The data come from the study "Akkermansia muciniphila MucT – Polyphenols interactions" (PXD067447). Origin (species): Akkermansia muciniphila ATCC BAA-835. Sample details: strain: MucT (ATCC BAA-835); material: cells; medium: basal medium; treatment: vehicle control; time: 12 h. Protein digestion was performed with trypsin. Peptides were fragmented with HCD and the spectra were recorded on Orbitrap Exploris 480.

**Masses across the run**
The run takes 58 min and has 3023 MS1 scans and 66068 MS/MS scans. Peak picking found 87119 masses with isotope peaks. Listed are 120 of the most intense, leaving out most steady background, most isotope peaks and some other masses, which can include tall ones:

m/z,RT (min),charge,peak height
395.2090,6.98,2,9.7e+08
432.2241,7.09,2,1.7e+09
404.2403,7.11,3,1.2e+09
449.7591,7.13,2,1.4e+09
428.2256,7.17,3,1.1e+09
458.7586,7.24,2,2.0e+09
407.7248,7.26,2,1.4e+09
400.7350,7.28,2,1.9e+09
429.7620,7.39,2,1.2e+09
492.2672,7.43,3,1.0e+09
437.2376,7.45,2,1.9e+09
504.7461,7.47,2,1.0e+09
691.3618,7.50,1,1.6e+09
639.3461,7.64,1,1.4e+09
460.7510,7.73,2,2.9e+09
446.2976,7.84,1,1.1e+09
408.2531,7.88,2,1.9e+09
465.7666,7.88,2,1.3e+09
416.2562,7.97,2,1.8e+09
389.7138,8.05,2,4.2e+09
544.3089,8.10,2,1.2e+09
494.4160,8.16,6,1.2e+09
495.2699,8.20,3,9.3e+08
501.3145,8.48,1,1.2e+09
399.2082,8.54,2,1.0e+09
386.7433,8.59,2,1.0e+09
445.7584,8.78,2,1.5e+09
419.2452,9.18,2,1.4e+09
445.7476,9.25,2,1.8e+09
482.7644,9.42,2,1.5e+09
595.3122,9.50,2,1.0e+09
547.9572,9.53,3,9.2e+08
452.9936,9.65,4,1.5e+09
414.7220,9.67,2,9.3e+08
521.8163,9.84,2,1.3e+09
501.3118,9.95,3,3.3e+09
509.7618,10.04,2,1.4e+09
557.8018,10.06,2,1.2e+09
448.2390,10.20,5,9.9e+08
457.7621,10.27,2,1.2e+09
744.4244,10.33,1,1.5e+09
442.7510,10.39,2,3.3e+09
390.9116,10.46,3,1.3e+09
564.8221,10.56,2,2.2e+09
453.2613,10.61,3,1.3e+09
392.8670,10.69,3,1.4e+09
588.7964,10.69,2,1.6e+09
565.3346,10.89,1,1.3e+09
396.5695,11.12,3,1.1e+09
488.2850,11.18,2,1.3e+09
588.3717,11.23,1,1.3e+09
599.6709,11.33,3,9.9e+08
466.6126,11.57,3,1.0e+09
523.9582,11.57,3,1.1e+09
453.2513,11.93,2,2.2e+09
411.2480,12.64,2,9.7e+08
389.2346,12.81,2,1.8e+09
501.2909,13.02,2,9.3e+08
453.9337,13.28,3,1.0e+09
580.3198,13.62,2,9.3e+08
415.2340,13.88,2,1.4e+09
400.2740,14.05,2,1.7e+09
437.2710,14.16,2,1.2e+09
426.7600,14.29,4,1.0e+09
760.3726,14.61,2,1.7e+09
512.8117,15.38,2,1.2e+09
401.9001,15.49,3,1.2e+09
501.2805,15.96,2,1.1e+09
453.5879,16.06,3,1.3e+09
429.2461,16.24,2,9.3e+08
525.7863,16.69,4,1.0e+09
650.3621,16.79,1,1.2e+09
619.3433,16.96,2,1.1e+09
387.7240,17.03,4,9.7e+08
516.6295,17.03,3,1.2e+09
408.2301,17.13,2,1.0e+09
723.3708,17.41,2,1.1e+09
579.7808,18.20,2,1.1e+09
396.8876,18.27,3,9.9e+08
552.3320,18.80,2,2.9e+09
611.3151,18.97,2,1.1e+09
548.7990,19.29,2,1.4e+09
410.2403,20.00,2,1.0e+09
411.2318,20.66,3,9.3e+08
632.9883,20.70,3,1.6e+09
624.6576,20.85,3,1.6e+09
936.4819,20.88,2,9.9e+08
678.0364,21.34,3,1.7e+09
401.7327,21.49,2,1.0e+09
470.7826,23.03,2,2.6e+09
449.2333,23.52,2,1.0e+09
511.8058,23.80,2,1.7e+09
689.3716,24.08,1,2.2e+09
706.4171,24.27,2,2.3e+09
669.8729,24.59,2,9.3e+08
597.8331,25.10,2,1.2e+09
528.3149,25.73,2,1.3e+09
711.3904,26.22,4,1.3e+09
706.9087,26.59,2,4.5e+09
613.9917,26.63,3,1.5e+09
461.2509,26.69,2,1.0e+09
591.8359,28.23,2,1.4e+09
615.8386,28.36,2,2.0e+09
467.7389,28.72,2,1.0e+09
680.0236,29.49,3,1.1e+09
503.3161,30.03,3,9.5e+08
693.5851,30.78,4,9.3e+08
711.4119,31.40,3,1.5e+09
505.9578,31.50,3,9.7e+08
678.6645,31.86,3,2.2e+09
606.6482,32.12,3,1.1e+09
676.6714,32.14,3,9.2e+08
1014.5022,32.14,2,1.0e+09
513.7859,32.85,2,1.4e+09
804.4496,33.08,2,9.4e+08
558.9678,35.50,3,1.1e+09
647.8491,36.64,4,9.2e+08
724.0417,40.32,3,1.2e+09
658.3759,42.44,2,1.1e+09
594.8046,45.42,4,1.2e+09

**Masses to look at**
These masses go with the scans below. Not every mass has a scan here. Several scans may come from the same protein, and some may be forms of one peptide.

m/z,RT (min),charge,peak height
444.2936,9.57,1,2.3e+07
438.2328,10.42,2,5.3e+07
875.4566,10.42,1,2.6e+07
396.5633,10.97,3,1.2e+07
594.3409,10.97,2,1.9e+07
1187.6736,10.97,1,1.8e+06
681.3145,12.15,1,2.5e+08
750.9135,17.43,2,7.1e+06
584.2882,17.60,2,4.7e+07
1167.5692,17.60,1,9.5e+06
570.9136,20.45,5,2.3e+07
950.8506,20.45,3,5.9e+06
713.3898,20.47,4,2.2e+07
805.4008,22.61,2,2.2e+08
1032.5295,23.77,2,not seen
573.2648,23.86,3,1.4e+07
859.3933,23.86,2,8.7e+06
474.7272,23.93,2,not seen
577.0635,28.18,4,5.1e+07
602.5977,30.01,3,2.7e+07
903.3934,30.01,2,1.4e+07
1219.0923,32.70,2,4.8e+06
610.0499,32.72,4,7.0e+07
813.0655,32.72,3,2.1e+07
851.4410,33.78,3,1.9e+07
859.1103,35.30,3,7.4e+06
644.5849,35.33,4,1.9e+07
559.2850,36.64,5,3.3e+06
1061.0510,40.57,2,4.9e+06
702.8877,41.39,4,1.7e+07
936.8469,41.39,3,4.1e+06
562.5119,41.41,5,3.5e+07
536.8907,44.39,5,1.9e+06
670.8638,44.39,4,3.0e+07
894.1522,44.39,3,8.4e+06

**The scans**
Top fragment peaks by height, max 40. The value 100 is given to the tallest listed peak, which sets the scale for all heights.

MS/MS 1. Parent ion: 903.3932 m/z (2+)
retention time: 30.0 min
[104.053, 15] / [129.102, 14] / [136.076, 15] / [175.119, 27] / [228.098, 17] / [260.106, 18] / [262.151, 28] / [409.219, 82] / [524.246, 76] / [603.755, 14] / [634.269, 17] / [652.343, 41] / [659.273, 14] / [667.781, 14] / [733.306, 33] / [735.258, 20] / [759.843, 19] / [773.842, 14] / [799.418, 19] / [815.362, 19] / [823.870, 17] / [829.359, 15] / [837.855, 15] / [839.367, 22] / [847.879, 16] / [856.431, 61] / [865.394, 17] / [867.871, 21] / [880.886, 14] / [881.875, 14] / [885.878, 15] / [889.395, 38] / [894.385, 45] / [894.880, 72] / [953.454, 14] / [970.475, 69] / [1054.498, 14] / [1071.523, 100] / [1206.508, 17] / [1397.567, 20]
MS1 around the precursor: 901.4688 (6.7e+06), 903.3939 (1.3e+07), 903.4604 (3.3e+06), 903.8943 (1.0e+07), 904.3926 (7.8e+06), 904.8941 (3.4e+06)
Best match: ACS[Dehydrated]IM[Oxidation]QCTNGFKDFSR
Probability: 80%
Peak assignments: immonium M (104.053) | y1 (175.119) | y2 (262.151) | y3 (409.219) | y4 (524.246) | y5 (652.343) | b7 (735.258) | y6 (799.418) | y7 (856.431) | y15++ (867.871) | parent-H2O++ (894.385) | parent-NH3++ (894.880) | y8-NH3 (953.454) | y8 (970.475) | y9-NH3 (1054.498) | y9 (1071.523) | b13 (1397.567)

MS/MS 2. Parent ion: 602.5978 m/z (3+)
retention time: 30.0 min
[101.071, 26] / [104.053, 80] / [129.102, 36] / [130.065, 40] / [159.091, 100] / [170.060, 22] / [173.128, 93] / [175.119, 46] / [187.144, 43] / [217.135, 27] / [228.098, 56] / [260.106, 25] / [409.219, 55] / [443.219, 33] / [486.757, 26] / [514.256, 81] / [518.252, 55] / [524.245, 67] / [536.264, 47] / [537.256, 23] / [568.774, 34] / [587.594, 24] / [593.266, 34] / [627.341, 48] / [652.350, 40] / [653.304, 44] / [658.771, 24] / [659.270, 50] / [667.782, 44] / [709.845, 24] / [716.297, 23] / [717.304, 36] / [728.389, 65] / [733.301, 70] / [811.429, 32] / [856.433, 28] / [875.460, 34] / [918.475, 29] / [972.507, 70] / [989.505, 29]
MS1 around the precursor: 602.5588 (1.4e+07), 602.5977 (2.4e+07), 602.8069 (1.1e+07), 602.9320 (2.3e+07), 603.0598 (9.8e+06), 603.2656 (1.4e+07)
Best match: ACS[Dehydrated]IM[Oxidation]QCTNGFKDFSR
Probability: 30%
Alternative assignments: ACSIM[Oxidation]QCT[Dehydrated]NGFKDFSR (confidence 5%)
Peak assignments (top candidate): immonium Q (101.071) | immonium M (104.053) | y1 (175.119) | y3 (409.219) | y4 (524.245) | y9++ (536.264) | y7 (856.433)

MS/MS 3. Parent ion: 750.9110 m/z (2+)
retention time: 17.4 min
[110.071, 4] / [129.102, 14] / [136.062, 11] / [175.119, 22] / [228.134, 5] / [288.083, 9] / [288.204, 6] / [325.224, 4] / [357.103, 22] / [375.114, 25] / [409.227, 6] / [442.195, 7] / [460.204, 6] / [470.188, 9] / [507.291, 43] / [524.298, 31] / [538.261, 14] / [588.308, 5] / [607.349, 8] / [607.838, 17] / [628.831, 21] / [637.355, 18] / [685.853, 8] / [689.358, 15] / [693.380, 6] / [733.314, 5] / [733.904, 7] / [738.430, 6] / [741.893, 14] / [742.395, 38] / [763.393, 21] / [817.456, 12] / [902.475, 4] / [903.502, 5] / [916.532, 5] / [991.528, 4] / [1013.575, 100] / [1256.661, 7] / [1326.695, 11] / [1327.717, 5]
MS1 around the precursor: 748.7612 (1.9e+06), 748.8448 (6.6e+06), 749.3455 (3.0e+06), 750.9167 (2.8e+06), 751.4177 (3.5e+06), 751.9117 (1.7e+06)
Best match: GLDPDVHIVHGNVK isolated at M+1
Probability: 55%
Peak assignments: immonium H (110.071) | y1-H2O (129.102) | y11++ (607.838) | parent-NH3++ (741.893) | parent-NH3++ isotope (742.395) | y8 (903.502)

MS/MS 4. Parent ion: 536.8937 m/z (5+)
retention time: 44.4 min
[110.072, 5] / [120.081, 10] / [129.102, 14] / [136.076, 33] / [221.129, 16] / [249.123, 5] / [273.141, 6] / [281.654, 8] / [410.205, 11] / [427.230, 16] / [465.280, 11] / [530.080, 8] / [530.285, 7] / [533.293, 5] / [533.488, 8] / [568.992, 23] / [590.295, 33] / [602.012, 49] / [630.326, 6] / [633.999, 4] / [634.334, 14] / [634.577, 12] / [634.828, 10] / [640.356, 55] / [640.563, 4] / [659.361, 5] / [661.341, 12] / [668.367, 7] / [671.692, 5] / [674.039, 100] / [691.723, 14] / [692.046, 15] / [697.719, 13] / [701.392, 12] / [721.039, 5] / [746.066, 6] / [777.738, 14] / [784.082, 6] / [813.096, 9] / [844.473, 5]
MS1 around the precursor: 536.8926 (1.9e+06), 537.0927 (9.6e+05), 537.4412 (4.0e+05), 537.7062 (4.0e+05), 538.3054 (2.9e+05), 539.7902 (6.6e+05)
Best match: KPSNYATDVFRPLFDRLEVLSGR
Probability: 90%
Peak assignments: immonium F (120.081) | immonium Y (136.076) | b4-NH3 (410.205) | b4 (427.230) | y8++ (465.280) | parent-H2O^5 (533.293) | parent-NH3^5 (533.488) | y14+++ (568.992) | b5 (590.295) | y15+++ (602.012) | y16+++ (640.356) | y17+++ (674.039) | y18+++ (697.719) | y12++ (701.392) | y14-NH3++ (844.473)

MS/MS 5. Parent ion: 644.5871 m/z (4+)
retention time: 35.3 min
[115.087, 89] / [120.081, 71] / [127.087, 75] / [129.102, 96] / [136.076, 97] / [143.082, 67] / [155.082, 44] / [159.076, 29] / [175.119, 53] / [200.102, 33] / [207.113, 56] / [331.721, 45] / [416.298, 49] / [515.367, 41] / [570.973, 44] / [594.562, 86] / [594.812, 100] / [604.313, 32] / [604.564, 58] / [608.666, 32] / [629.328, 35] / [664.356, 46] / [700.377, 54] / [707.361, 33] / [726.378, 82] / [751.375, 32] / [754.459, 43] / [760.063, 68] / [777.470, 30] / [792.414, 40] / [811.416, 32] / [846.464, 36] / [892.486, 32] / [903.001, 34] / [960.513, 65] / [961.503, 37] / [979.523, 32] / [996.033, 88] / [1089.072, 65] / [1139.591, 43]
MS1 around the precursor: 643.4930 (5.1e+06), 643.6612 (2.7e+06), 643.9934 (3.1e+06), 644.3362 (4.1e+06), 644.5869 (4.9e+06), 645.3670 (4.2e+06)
Best match: AAGPTGEADIIRSLNESDDFVLKR isolated at M+1
Probability: 90%
Peak assignments: a2 (115.087) | immonium F (120.081) | int GP-CO (127.087) | b2 (143.082) | int GP (155.082) | int TG (159.076) | y1 (175.119) | b3 (200.102) | y5++ (331.721) | y3 (416.298) | y4 (515.367) | y21++++ (594.562) | y21++++ isotope (594.812) | y17+++ (664.356) | y19+++ (726.378) | y20+++ (760.063) | y6 (777.470) | y21+++ (792.414) | y22+++ (811.416) | y14++ (846.464) | y7 (892.486) | y15++ (903.001) | y16++ (960.513) | y8-H2O (961.503) | y8 (979.523) | y17++ (996.033) | y19++ (1089.072) | y20++ (1139.591)

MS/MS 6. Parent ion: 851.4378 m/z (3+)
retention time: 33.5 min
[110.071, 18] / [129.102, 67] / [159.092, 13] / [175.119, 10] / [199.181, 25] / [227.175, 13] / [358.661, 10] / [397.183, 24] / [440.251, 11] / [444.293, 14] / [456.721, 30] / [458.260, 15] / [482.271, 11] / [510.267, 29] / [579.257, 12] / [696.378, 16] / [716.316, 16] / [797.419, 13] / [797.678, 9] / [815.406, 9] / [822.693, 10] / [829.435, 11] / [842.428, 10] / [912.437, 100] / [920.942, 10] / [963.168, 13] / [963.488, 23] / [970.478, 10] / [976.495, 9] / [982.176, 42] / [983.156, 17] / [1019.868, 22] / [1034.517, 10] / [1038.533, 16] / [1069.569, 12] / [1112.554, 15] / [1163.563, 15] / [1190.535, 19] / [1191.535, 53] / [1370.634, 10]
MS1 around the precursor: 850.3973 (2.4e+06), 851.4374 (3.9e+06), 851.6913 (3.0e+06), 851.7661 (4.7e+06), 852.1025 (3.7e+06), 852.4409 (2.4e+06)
Best match: LIEEKVNGWIEESLPVHC[Propionamide]TER
Probability: 70%
Peak assignments: immonium H (110.071) | immonium W (159.092) | y1 (175.119) | a2 (199.181) | b2 (227.175) | y5++ (358.661) | y7++ (456.721) | y4 (579.257) | y5 (716.316) | y7 (912.437) | y15++ (920.942) | y16++ (970.478) | y17++ (1034.517) | b9 (1069.569) | y9 (1112.554) | y19++ (1163.563) | y11 (1370.634)

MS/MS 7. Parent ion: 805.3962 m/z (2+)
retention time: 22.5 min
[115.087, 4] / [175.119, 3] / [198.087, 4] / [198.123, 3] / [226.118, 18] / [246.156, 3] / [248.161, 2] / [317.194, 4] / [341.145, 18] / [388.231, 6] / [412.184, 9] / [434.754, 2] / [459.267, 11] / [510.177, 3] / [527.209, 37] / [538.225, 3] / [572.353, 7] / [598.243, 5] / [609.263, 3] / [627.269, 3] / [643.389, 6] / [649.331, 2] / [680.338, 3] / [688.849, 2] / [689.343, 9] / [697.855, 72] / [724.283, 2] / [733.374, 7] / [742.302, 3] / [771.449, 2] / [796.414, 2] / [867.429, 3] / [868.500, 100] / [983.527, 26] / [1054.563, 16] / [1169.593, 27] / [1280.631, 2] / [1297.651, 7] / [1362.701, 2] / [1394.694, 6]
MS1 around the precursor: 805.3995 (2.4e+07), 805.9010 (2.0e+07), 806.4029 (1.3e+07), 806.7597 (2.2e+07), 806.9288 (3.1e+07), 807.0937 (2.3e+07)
Best match: GSAPQDADPQALAAAAR
Probability: 90%
Peak assignments: y1 (175.119) | b3-H2O (198.087) | int PQ-CO (198.123) | int PQ (226.118) | y2 (246.156) | y3 (317.194) | int PQD (341.145) | y4 (388.231) | int APQD (412.184) | y9++ (434.754) | y5 (459.267) | int PQDAD (527.209) | b6-H2O (538.225) | y6 (572.353) | b7-H2O (609.263) | b7 (627.269) | y7 (643.389) | y13++ (649.331) | y14-H2O++ (688.849) | y14-NH3++ (689.343) | y14++ (697.855) | y15++ (733.374) | b8 (742.302) | y8 (771.449) | y9 (868.500) | y10 (983.527) | y11 (1054.563) | y12 (1169.593) | y13-NH3 (1280.631) | y13 (1297.651) | y14 (1394.694)

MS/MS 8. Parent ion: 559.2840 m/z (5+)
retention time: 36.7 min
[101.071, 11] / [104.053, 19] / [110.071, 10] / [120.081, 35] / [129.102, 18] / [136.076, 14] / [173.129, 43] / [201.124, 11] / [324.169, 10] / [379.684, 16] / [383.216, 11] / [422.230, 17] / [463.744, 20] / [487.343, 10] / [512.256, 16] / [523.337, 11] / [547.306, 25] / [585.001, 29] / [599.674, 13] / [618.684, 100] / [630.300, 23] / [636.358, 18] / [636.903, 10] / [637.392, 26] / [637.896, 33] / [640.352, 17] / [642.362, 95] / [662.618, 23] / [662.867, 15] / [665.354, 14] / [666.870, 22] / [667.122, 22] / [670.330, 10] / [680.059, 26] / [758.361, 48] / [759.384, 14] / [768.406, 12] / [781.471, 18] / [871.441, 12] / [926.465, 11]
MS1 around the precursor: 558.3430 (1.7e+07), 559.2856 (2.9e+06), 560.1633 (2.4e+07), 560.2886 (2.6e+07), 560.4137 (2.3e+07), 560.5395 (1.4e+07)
Best match: TVNDSLARFDASVEHFKQTALDAEK
Probability: 60%
Peak assignments: immonium Q (101.071) | immonium H (110.071) | immonium F (120.081) | y1-H2O (129.102) | a2 (173.129) | b2 (201.124) | b6 (630.300) | y20+++ (759.384)

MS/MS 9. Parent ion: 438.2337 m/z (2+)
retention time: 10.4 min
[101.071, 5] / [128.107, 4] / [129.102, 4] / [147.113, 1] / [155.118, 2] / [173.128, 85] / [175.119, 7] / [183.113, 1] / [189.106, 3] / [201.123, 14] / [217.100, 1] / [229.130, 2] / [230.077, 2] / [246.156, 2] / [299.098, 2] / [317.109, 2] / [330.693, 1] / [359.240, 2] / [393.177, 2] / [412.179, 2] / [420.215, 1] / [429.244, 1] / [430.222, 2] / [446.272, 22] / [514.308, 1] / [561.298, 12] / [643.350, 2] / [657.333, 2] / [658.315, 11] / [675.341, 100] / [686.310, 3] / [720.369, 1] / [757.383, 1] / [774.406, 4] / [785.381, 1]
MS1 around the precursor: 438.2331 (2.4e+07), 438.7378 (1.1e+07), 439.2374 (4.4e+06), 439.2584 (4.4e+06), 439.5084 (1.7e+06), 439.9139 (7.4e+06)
Best match: TVNDSLAR
Probability: 99%
Peak assignments: a2 (173.128) | y1 (175.119) | b2-H2O (183.113) | b2 (201.123) | y2-NH3 (229.130) | int ND (230.077) | y2 (246.156) | int NDS-H2O (299.098) | int NDS (317.109) | y3 (359.240) | b4-H2O (412.179) | y4-NH3 (429.244) | y4 (446.272) | y5 (561.298) | y6-H2O (657.333) | y6-NH3 (658.315) | y6 (675.341) | y7-NH3 (757.383) | y7 (774.406)

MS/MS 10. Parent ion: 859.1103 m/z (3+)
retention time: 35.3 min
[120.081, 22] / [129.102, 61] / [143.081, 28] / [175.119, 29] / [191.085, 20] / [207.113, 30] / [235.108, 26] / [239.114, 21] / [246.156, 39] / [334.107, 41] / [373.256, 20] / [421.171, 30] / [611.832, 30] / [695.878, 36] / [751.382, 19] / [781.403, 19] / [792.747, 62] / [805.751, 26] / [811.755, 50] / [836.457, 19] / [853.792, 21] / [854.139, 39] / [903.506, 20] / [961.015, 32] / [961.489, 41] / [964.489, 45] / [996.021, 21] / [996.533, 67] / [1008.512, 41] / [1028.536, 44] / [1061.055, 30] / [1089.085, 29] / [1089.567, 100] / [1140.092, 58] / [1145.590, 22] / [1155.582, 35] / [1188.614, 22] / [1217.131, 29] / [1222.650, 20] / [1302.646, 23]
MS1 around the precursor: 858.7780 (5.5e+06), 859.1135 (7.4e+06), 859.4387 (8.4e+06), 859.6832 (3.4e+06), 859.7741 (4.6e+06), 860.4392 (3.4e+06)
Best match: AYADVKGNAAIAQFFGDKYGDVVR
Probability: 90%
Peak assignments: immonium F (120.081) | y1 (175.119) | a2 (207.113) | b2 (235.108) | y3 (373.256) | b4 (421.171) | y13++ (751.382) | y7 (836.457) | y18++ (964.489) | y9 (1008.512) | y19++ (1028.536) | b12 (1145.590) | y10 (1155.582) | y11 (1302.646)

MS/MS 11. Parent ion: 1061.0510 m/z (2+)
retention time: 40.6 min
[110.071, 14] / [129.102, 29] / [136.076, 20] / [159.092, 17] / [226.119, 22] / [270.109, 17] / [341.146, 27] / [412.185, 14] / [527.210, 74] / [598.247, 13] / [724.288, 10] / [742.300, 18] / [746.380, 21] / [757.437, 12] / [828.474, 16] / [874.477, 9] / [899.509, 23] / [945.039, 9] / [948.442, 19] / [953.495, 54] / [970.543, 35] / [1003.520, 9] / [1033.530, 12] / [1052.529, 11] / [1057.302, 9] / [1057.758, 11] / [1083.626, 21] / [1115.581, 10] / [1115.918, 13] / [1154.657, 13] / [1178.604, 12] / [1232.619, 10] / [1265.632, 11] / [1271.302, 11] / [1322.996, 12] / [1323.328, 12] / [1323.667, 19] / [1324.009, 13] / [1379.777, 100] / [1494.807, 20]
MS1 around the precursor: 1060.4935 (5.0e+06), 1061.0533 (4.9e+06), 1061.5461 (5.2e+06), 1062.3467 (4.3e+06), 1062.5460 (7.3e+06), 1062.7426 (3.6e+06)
Relative to scan 7, the neutral mass is about 511.31 Da heavier. The peaks in common include scan 7's b8. Shifted by that mass, divided by the ion's charge: scan 7's y10 to 1494.807 (y15 here), y14++ to 953.495 (y19++ here).
Best match: GSAPQDADPQALAAAARNIING
Probability: 90%
Peak assignments: int PQ (226.119) | int PQD (341.146) | int APQD (412.185) | int PQDAD (527.210) | b8-H2O (724.288) | b8 (742.300) | y7 (757.437) | y8 (828.474) | y9 (899.509) | y19++ (953.495) | y10 (970.543) | parent-NH3++ (1052.529) | y11 (1083.626) | y12 (1154.657) | y14 (1379.777) | y15 (1494.807)

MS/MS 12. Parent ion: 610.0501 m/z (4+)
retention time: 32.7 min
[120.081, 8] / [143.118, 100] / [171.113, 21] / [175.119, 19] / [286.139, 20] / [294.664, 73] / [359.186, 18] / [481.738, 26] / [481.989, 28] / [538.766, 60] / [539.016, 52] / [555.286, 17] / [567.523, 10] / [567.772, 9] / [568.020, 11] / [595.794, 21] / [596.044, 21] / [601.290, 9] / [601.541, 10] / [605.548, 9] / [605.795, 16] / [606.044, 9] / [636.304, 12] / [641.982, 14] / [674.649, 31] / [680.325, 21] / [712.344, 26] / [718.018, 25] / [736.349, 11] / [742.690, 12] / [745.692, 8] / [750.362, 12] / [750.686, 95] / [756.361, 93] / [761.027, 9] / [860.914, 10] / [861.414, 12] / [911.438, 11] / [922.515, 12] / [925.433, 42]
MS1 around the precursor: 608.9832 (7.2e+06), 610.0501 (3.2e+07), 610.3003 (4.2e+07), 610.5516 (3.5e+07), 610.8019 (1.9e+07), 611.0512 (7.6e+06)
Best match: GLDIDMERFNRLMEEQRER
Probability: 90%
Peak assignments: immonium F (120.081) | a2 (143.118) | b2 (171.113) | y1 (175.119) | b3 (286.139) | y4++ (294.664) | y5++ (359.186) | y16++++ (538.766) | y16++++ isotope (539.016) | y12+++ (555.286) | y17++++ (567.523) | y17++++ isotope (567.772) | y17++++ 2nd isotope (568.020) | y18++++ (595.794) | y18++++ isotope (596.044) | parent-H2O++++ (605.548) | parent-NH3++++ (605.795) | parent-NH3++++ isotope (606.044) | y14+++ (641.982) | y15+++ (680.325) | y16+++ (718.018) | y17+++ (756.361) | b14++ (860.914) | b14++ isotope (861.414) | b15++ (925.433)

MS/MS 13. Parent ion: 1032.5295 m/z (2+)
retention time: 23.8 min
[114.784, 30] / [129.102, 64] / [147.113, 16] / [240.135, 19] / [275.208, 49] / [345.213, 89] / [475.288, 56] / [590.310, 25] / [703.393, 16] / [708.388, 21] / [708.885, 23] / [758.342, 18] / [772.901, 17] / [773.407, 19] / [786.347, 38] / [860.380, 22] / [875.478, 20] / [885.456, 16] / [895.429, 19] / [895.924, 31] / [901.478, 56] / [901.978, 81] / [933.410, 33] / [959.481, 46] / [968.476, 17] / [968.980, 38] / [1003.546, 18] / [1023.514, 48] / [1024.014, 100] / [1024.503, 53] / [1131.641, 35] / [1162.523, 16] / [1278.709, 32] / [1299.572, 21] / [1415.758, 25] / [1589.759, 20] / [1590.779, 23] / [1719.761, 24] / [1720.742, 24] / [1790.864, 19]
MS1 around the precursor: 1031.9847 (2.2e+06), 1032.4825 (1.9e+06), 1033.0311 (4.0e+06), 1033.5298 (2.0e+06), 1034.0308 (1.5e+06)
Best match: FDASVEHFKQTALDAEKK
Probability: 99%
Peak assignments: y1-H2O (129.102) | y1 (147.113) | y2 (275.208) | y4 (475.288) | y5 (590.310) | y6 (703.393) | y12++ (708.388) | y12++ isotope (708.885) | a7 (758.342) | y13++ (772.901) | y13++ isotope (773.407) | b7 (786.347) | y8 (875.478) | b16++ (895.429) | b16++ isotope (895.924) | y16++ (901.478) | y16++ isotope (901.978) | b8 (933.410) | b17++ (959.481) | y9 (1003.546) | parent-H2O++ (1023.514) | parent-NH3++ (1024.014) | y10 (1131.641) | y11 (1278.709) | y12 (1415.758) | b14 (1589.759)

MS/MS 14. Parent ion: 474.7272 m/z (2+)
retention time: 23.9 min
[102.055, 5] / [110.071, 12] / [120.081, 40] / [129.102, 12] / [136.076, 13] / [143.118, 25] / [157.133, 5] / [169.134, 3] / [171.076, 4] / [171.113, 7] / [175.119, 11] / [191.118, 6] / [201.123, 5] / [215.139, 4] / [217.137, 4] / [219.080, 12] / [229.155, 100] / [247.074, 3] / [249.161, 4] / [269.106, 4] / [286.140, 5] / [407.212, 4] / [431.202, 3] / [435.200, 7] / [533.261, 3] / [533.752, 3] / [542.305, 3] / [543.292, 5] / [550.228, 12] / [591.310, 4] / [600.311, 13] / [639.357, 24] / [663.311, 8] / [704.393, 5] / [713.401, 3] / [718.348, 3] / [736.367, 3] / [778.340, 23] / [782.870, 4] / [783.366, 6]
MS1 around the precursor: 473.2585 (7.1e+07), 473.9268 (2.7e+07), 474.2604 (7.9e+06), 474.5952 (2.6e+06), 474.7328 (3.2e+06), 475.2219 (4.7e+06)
Relative to scan 12, the neutral mass is about 1488.73 Da lighter. Shared peaks include that scan's b2, b3 and y1.
Best match: GLDIDMER
Probability: 99%
Peak assignments: immonium E (102.055) | a2 (143.118) | b2 (171.113) | y1 (175.119) | b3 (286.140) | y3 (435.200) | y4 (550.228) | y5 (663.311) | y6 (778.340)

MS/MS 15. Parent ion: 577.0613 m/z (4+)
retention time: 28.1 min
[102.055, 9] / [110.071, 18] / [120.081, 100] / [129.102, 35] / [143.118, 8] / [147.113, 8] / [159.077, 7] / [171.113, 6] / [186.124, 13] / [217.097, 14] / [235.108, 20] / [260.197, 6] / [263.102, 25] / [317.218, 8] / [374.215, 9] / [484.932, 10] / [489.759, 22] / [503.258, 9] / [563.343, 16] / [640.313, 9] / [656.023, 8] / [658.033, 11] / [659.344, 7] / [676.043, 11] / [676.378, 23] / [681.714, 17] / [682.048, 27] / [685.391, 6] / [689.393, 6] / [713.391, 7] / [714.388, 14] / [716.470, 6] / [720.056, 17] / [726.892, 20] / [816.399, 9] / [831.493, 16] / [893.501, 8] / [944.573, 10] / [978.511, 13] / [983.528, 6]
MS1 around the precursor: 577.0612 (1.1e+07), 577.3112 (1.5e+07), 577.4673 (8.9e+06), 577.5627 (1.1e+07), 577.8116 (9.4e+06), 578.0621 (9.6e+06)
Against scan 13, the neutral mass is about 241.17 Da heavier. Shared peaks include scan 13's y1. Moved by the same mass, divided by the ion's charge: scan 13's y4 to 716.470 (y6 here), y5 to 831.493 (y7 here), y6 to 944.573 (y8 here), y13++ to 893.501 (y15++ here).
Best match: FDASVEHFKQTALDAEKKLK
Probability: 90%
Peak assignments: immonium E (102.055) | immonium H (110.071) | immonium F (120.081) | y1-H2O (129.102) | y1 (147.113) | int AS (159.077) | a2 (235.108) | y2 (260.197) | b2 (263.102) | y17+++ (658.033) | y18+++ (681.714) | y18+++ isotope (682.048) | y6 (716.470) | y19+++ (720.056) | y7 (831.493) | y15++ (893.501) | y8 (944.573)

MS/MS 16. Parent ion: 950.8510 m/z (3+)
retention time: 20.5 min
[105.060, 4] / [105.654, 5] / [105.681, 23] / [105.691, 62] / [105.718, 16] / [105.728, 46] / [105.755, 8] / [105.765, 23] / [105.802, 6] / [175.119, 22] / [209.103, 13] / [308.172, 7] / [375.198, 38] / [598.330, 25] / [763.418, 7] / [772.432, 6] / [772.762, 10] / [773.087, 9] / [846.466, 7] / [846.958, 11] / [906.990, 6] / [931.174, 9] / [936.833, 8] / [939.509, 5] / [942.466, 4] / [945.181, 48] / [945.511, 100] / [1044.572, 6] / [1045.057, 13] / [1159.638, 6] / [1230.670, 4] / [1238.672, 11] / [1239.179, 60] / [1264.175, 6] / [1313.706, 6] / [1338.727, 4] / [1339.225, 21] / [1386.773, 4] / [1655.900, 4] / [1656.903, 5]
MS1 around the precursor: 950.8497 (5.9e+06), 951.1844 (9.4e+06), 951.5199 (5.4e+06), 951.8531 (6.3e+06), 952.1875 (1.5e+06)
Best match: AHVVEARPGLEVKPGDRVHLSIDAER
Probability: 90%
Peak assignments: y1 (175.119) | b2 (209.103) | b3 (308.172) | y3 (375.198) | y10++ (598.330) | b7 (763.418) | y15++ (846.466) | parent-NH3+++ (945.181) | parent-NH3+++ isotope (945.511) | y19++ (1044.572) | b11 (1159.638) | b23++ (1238.672) | b25++ (1338.727) | b13 (1386.773) | b16 (1655.900) | b16 isotope (1656.903)

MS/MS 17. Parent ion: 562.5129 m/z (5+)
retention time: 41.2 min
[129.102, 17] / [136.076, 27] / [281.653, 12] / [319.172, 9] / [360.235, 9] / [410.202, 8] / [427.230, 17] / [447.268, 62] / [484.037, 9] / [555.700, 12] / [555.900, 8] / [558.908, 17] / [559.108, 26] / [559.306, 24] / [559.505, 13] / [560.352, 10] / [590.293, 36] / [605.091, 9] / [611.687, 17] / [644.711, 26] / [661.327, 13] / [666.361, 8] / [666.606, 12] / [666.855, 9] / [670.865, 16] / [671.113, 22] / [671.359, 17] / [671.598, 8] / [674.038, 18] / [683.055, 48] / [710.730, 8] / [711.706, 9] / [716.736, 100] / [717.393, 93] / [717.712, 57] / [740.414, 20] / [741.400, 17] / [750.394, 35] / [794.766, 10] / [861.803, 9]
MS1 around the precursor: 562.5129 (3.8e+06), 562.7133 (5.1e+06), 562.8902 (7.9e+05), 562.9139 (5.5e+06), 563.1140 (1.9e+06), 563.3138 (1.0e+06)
Relative to scan 4, this peptide measures about 128.10 Da heavier. Shared peaks include scan 4's b4 and b5. Shifted by that mass, divided by the ion's charge: scan 4's y14+++ to 611.687 (y15+++ here), y15+++ to 644.711 (y16+++ here), y16+++ to 683.055 (y17+++ here), y17+++ to 716.736 (y18+++ here), y18+++ to 740.414 (y19+++ here).
Best match: KPSNYATDVFRPLFDRLEVLSGRK
Probability: 90%
Peak assignments: y1-H2O (129.102) | immonium Y (136.076) | y3 (360.235) | b4-NH3 (410.202) | b4 (427.230) | y4 (447.268) | parent-H2O^5 (558.908) | parent-NH3^5 (559.108) | parent-NH3^5 isotope (559.306) | parent-NH3^5 2nd isotope (559.505) | y5 (560.352) | b5 (590.293) | y15+++ (611.687) | y16+++ (644.711) | b6 (661.327) | y17+++ (683.055) | y18+++ (716.736) | y19+++ (740.414) | b19+++ (750.394) | y20+++ (794.766)

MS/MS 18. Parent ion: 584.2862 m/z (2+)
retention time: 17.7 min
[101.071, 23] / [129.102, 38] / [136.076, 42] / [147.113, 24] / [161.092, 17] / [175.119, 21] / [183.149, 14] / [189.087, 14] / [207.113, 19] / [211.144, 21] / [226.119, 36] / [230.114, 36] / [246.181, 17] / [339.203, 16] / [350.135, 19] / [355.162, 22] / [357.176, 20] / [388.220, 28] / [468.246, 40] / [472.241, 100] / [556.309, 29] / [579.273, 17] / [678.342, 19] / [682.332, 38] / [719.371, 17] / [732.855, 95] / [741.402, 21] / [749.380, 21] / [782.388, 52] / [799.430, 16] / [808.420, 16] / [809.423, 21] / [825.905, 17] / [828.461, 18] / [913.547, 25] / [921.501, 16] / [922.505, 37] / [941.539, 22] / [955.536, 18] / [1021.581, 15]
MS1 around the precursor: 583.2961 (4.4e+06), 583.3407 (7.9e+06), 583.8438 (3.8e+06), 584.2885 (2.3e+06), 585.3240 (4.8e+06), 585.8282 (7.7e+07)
Best match: YADVYPAPGSK
Probability: 99%
Peak assignments: y1-H2O (129.102) | immonium Y (136.076) | y1 (147.113) | a2 (207.113) | b3 (350.135) | y4 (388.220) | y6 (556.309) | y7 (719.371)

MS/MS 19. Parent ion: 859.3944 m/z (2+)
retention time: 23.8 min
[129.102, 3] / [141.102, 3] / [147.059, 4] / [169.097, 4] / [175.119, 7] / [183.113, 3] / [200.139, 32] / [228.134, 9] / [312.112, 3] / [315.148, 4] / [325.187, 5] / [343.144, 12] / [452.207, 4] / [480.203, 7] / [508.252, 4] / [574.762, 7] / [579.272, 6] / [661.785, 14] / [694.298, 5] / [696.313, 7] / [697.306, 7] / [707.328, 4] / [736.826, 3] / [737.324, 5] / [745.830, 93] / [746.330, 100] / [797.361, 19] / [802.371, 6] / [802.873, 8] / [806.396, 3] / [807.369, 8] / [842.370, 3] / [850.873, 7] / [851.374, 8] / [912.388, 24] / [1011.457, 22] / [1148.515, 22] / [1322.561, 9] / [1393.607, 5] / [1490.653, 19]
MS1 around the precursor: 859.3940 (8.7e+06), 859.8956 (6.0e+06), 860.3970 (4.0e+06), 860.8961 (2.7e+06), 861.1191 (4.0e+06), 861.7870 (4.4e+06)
Best match: NLPAC[Propionamide]HVDTGMGFER
Probability: 90%
Peak assignments: int PA-CO (141.102) | int PA (169.097) | y1 (175.119) | a2 (200.139) | b2 (228.134) | int C[Propionamide]H (312.112) | b3 (325.187) | int PAC[Propionamide] (343.144) | b8-H2O++ (452.207) | int PAC[Propionamide]H (480.203) | y4 (508.252) | y10++ (574.762) | int PAC[Propionamide]HV (579.272) | y11++ (661.785) | int PAC[Propionamide]HVD (694.298) | y6 (696.313) | y12++ (697.306) | b6 (707.328) | y13-H2O++ (736.826) | y13-NH3++ (737.324) | y13++ (745.830) | y13++ isotope (746.330) | y7 (797.361) | y14++ (802.371) | y14++ isotope (802.873) | b7 (806.396) | parent-NH3++ (850.873) | parent-NH3++ isotope (851.374) | y8 (912.388) | y9 (1011.457) | y10 (1148.515) | y11 (1322.561) | y12 (1393.607) | y13 (1490.653)

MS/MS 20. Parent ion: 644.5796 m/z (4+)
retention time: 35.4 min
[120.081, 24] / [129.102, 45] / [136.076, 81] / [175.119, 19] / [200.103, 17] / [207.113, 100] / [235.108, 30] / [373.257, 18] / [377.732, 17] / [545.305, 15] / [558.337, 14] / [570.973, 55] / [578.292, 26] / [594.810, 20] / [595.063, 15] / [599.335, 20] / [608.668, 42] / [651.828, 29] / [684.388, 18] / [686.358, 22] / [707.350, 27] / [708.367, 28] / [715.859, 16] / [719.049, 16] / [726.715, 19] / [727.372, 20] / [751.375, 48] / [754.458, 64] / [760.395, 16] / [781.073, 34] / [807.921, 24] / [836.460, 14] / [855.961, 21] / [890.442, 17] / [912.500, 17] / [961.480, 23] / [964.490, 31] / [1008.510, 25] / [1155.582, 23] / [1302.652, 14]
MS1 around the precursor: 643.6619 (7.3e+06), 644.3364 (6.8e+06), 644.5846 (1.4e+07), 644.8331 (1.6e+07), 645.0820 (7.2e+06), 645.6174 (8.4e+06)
The same neutral mass as scan 10, in a different charge state and at about the same time. The peaks in common include that scan's y1, y3, y7, y9, y10, y11, y13++ and y18++.
Best match: AYADVKGNAAIAQFFGDKYGDVVR
Probability: 99%
Peak assignments: immonium F (120.081) | immonium Y (136.076) | y1 (175.119) | int AQ (200.103) | a2 (207.113) | b2 (235.108) | y3 (373.257) | y5 (545.305) | y10++ (578.292) | y11++ (651.828) | y12-NH3++ (707.350) | y6 (708.367) | y12++ (715.859) | y20+++ (719.049) | y13++ (751.375) | y22+++ (781.073) | y14++ (807.921) | y7 (836.460) | b9 (890.442) | b10 (961.480) | y18++ (964.490) | y9 (1008.510) | y10 (1155.582) | y11 (1302.652)

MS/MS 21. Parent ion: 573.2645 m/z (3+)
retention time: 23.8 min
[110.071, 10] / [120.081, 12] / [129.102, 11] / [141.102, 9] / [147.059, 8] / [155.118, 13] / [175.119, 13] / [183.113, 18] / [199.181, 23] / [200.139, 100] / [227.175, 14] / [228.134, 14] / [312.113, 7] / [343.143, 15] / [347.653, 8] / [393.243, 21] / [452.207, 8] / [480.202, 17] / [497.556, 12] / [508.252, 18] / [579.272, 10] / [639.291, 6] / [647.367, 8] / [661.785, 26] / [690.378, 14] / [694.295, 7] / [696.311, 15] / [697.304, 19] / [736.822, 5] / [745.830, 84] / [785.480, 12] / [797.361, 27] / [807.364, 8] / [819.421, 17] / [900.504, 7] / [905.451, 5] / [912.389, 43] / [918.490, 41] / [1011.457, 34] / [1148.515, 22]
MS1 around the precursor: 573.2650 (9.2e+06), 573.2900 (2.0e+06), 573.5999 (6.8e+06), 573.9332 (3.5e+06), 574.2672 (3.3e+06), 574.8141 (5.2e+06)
The same neutral mass as scan 19, in a different charge state and at about the same time. Shared peaks include that scan's y6, y7, y8, y9, y10, y11++, y12++ and y13++.
Best match: NLPAC[Propionamide]HVDTGMGFER
Probability: 90%
Peak assignments: immonium H (110.071) | immonium F (120.081) | y1 (175.119) | a2 (200.139) | b2 (228.134) | int C[Propionamide]H (312.113) | int PAC[Propionamide] (343.143) | b8-H2O++ (452.207) | int PAC[Propionamide]H (480.202) | y13+++ (497.556) | y4 (508.252) | int PAC[Propionamide]HV (579.272) | y5 (639.291) | y11++ (661.785) | int PAC[Propionamide]HVD (694.295) | y6 (696.311) | y12++ (697.304) | y13-H2O++ (736.822) | y13++ (745.830) | y7 (797.361) | y8 (912.389) | y9 (1011.457) | y10 (1148.515)

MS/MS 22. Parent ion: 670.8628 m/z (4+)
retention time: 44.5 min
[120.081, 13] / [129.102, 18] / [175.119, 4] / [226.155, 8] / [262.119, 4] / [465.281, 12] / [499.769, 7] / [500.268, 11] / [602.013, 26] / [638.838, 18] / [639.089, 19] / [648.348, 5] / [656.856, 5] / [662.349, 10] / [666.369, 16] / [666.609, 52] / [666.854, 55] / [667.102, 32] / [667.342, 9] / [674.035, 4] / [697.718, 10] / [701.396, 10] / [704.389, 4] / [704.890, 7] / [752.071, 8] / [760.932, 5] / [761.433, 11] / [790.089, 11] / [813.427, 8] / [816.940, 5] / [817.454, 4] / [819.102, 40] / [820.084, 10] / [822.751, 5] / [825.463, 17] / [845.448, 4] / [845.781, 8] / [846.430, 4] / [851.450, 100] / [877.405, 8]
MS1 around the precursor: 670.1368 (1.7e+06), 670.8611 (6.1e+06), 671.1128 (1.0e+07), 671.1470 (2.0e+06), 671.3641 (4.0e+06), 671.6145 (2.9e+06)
Same neutral mass as scan 4, at another charge and at about the same time. Shared peaks include that scan's y8++, y12++, y15+++, y17+++ and y18+++.
Best match: KPSNYATDVFRPLFDRLEVLSGR
Probability: 90%
Peak assignments: immonium F (120.081) | y1 (175.119) | b2 (226.155) | y8++ (465.281) | y15+++ (602.013) | y22++++ (638.838) | y22++++ isotope (639.089) | parent-NH3++++ (666.609) | parent-NH3++++ isotope (666.854) | parent-NH3++++ 2nd isotope (667.102) | y17+++ (674.035) | y18+++ (697.718) | y12++ (701.396) | y19+++ (752.071) | y20+++ (790.089) | y21+++ (819.102) | y22+++ (851.450) | b8 (877.405)

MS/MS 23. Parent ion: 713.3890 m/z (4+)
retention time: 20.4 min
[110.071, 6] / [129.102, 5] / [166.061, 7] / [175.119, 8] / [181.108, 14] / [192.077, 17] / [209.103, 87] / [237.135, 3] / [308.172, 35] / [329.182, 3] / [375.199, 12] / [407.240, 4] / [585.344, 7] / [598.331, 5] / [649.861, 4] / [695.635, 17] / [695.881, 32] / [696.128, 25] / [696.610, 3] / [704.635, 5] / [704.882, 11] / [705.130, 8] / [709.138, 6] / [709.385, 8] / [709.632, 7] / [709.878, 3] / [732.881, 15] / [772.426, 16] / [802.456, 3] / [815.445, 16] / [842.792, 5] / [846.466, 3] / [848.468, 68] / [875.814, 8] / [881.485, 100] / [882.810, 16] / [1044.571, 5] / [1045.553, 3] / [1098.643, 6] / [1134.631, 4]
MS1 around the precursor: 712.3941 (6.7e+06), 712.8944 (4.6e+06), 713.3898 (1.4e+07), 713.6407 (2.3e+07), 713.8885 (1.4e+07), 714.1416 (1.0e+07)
The same neutral mass as scan 16, at another charge and at about the same time. Recurring here: scan 16's b2, b3, y1, y3, y10++, y15++ and y19++.
Best match: AHVVEARPGLEVKPGDRVHLSIDAER
Probability: 90%
Peak assignments: immonium H (110.071) | y1 (175.119) | a2 (181.108) | b2 (209.103) | int HV (237.135) | b3 (308.172) | y3 (375.199) | b4 (407.240) | y10++ (598.331) | parent-NH3++++ (709.138) | parent-NH3++++ isotope (709.385) | parent-NH3++++ 2nd isotope (709.632) | parent-NH3++++ 3rd isotope (709.878) | y13++ (732.881) | y21+++ (772.426) | y22+++ (815.445) | y15++ (846.466) | y23+++ (848.468) | y24+++ (881.485) | y19++ (1044.571)

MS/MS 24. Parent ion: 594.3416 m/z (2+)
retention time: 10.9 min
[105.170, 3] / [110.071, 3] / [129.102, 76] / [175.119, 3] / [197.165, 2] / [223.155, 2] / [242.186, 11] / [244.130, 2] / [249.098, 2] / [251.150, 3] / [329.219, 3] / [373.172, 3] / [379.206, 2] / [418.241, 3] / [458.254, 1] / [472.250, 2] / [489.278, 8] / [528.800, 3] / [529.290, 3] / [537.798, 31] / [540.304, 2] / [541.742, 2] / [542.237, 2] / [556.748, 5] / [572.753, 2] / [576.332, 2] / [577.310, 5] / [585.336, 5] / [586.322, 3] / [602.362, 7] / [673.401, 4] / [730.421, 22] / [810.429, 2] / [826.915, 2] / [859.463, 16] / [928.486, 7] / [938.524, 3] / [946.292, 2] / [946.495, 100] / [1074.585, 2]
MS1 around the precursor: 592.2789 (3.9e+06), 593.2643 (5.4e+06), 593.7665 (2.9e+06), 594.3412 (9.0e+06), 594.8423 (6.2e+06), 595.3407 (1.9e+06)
Best match: IKSEGAIASGVR
Probability: 99%
Peak assignments: y1 (175.119) | b2 (242.186) | int SGV (244.130) | b3 (329.219) | y4 (418.241) | y5-NH3 (472.250) | y5 (489.278) | y11-NH3++ (529.290) | y11++ (537.798) | parent-H2O++ (585.336) | b6 (586.322) | y6 (602.362) | y7 (673.401) | y8 (730.421) | y9 (859.463) | y10-H2O (928.486) | y10 (946.495) | y11 (1074.585)

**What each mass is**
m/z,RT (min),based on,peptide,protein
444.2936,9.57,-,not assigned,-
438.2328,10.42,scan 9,TVNDSLAR,alaS
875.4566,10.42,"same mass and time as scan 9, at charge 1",TVNDSLAR,alaS
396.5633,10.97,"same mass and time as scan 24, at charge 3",IKSEGAIASGVR,alaS
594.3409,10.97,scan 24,IKSEGAIASGVR,alaS
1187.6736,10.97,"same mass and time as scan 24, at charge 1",IKSEGAIASGVR,alaS
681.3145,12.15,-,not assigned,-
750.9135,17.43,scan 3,GLDPDVHIVHGNVK isolated at M+1 (uncertain),"alaS, if the peptide is right"
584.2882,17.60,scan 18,YADVYPAPGSK,alaS
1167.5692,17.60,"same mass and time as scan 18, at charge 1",YADVYPAPGSK,alaS
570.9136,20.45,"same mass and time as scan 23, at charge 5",AHVVEARPGLEVKPGDRVHLSIDAER,alaS
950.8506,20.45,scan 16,AHVVEARPGLEVKPGDRVHLSIDAER,alaS
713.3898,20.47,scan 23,AHVVEARPGLEVKPGDRVHLSIDAER,alaS
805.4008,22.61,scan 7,GSAPQDADPQALAAAAR,alaS
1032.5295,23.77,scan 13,FDASVEHFKQTALDAEKK,alaS
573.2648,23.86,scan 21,NLPAC[Propionamide]HVDTGMGFER,alaS
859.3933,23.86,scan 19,NLPAC[Propionamide]HVDTGMGFER,alaS
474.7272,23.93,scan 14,GLDIDMER,alaS
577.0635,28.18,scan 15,FDASVEHFKQTALDAEKKLK,alaS
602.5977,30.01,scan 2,ACS[Dehydrated]IM[Oxidation]QCTNGFKDFSR (only a guess),"alaS, if the peptide is right"
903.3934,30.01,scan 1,ACS[Dehydrated]IM[Oxidation]QCTNGFKDFSR (uncertain),"alaS, if the peptide is right"
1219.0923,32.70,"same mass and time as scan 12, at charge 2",GLDIDMERFNRLMEEQRER,alaS
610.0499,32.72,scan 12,GLDIDMERFNRLMEEQRER,alaS
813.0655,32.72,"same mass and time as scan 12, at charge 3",GLDIDMERFNRLMEEQRER,alaS
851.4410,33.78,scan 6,LIEEKVNGWIEESLPVHC[Propionamide]TER (uncertain),"alaS, if the peptide is right"
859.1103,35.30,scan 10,AYADVKGNAAIAQFFGDKYGDVVR,alaS
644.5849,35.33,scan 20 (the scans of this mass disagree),AYADVKGNAAIAQFFGDKYGDVVR,alaS
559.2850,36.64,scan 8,TVNDSLARFDASVEHFKQTALDAEK (uncertain),"alaS, if the peptide is right"
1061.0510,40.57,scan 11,GSAPQDADPQALAAAARNIING,alaS
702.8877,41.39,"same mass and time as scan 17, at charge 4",KPSNYATDVFRPLFDRLEVLSGRK,alaS
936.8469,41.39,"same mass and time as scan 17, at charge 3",KPSNYATDVFRPLFDRLEVLSGRK,alaS
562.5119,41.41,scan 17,KPSNYATDVFRPLFDRLEVLSGRK,alaS
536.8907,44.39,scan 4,KPSNYATDVFRPLFDRLEVLSGR,alaS
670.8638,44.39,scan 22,KPSNYATDVFRPLFDRLEVLSGR,alaS
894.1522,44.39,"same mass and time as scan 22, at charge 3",KPSNYATDVFRPLFDRLEVLSGR,alaS

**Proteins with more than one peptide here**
- Scans 4, 7, 9, 10, 11, 12, 13, 14, 15, 16, 17, 18, 19, 20, 21, 22, 23 and 24: 14 peptides of Alanine--tRNA ligase (alaS, B2UKT4). These scans cover residues 233-247, 264-298, 447-465, 553-578, 653-676, 711-722, 790-817 and 921-942 of its 942 residues. Scans 1, 2, 3, 6 and 8 may belong here too.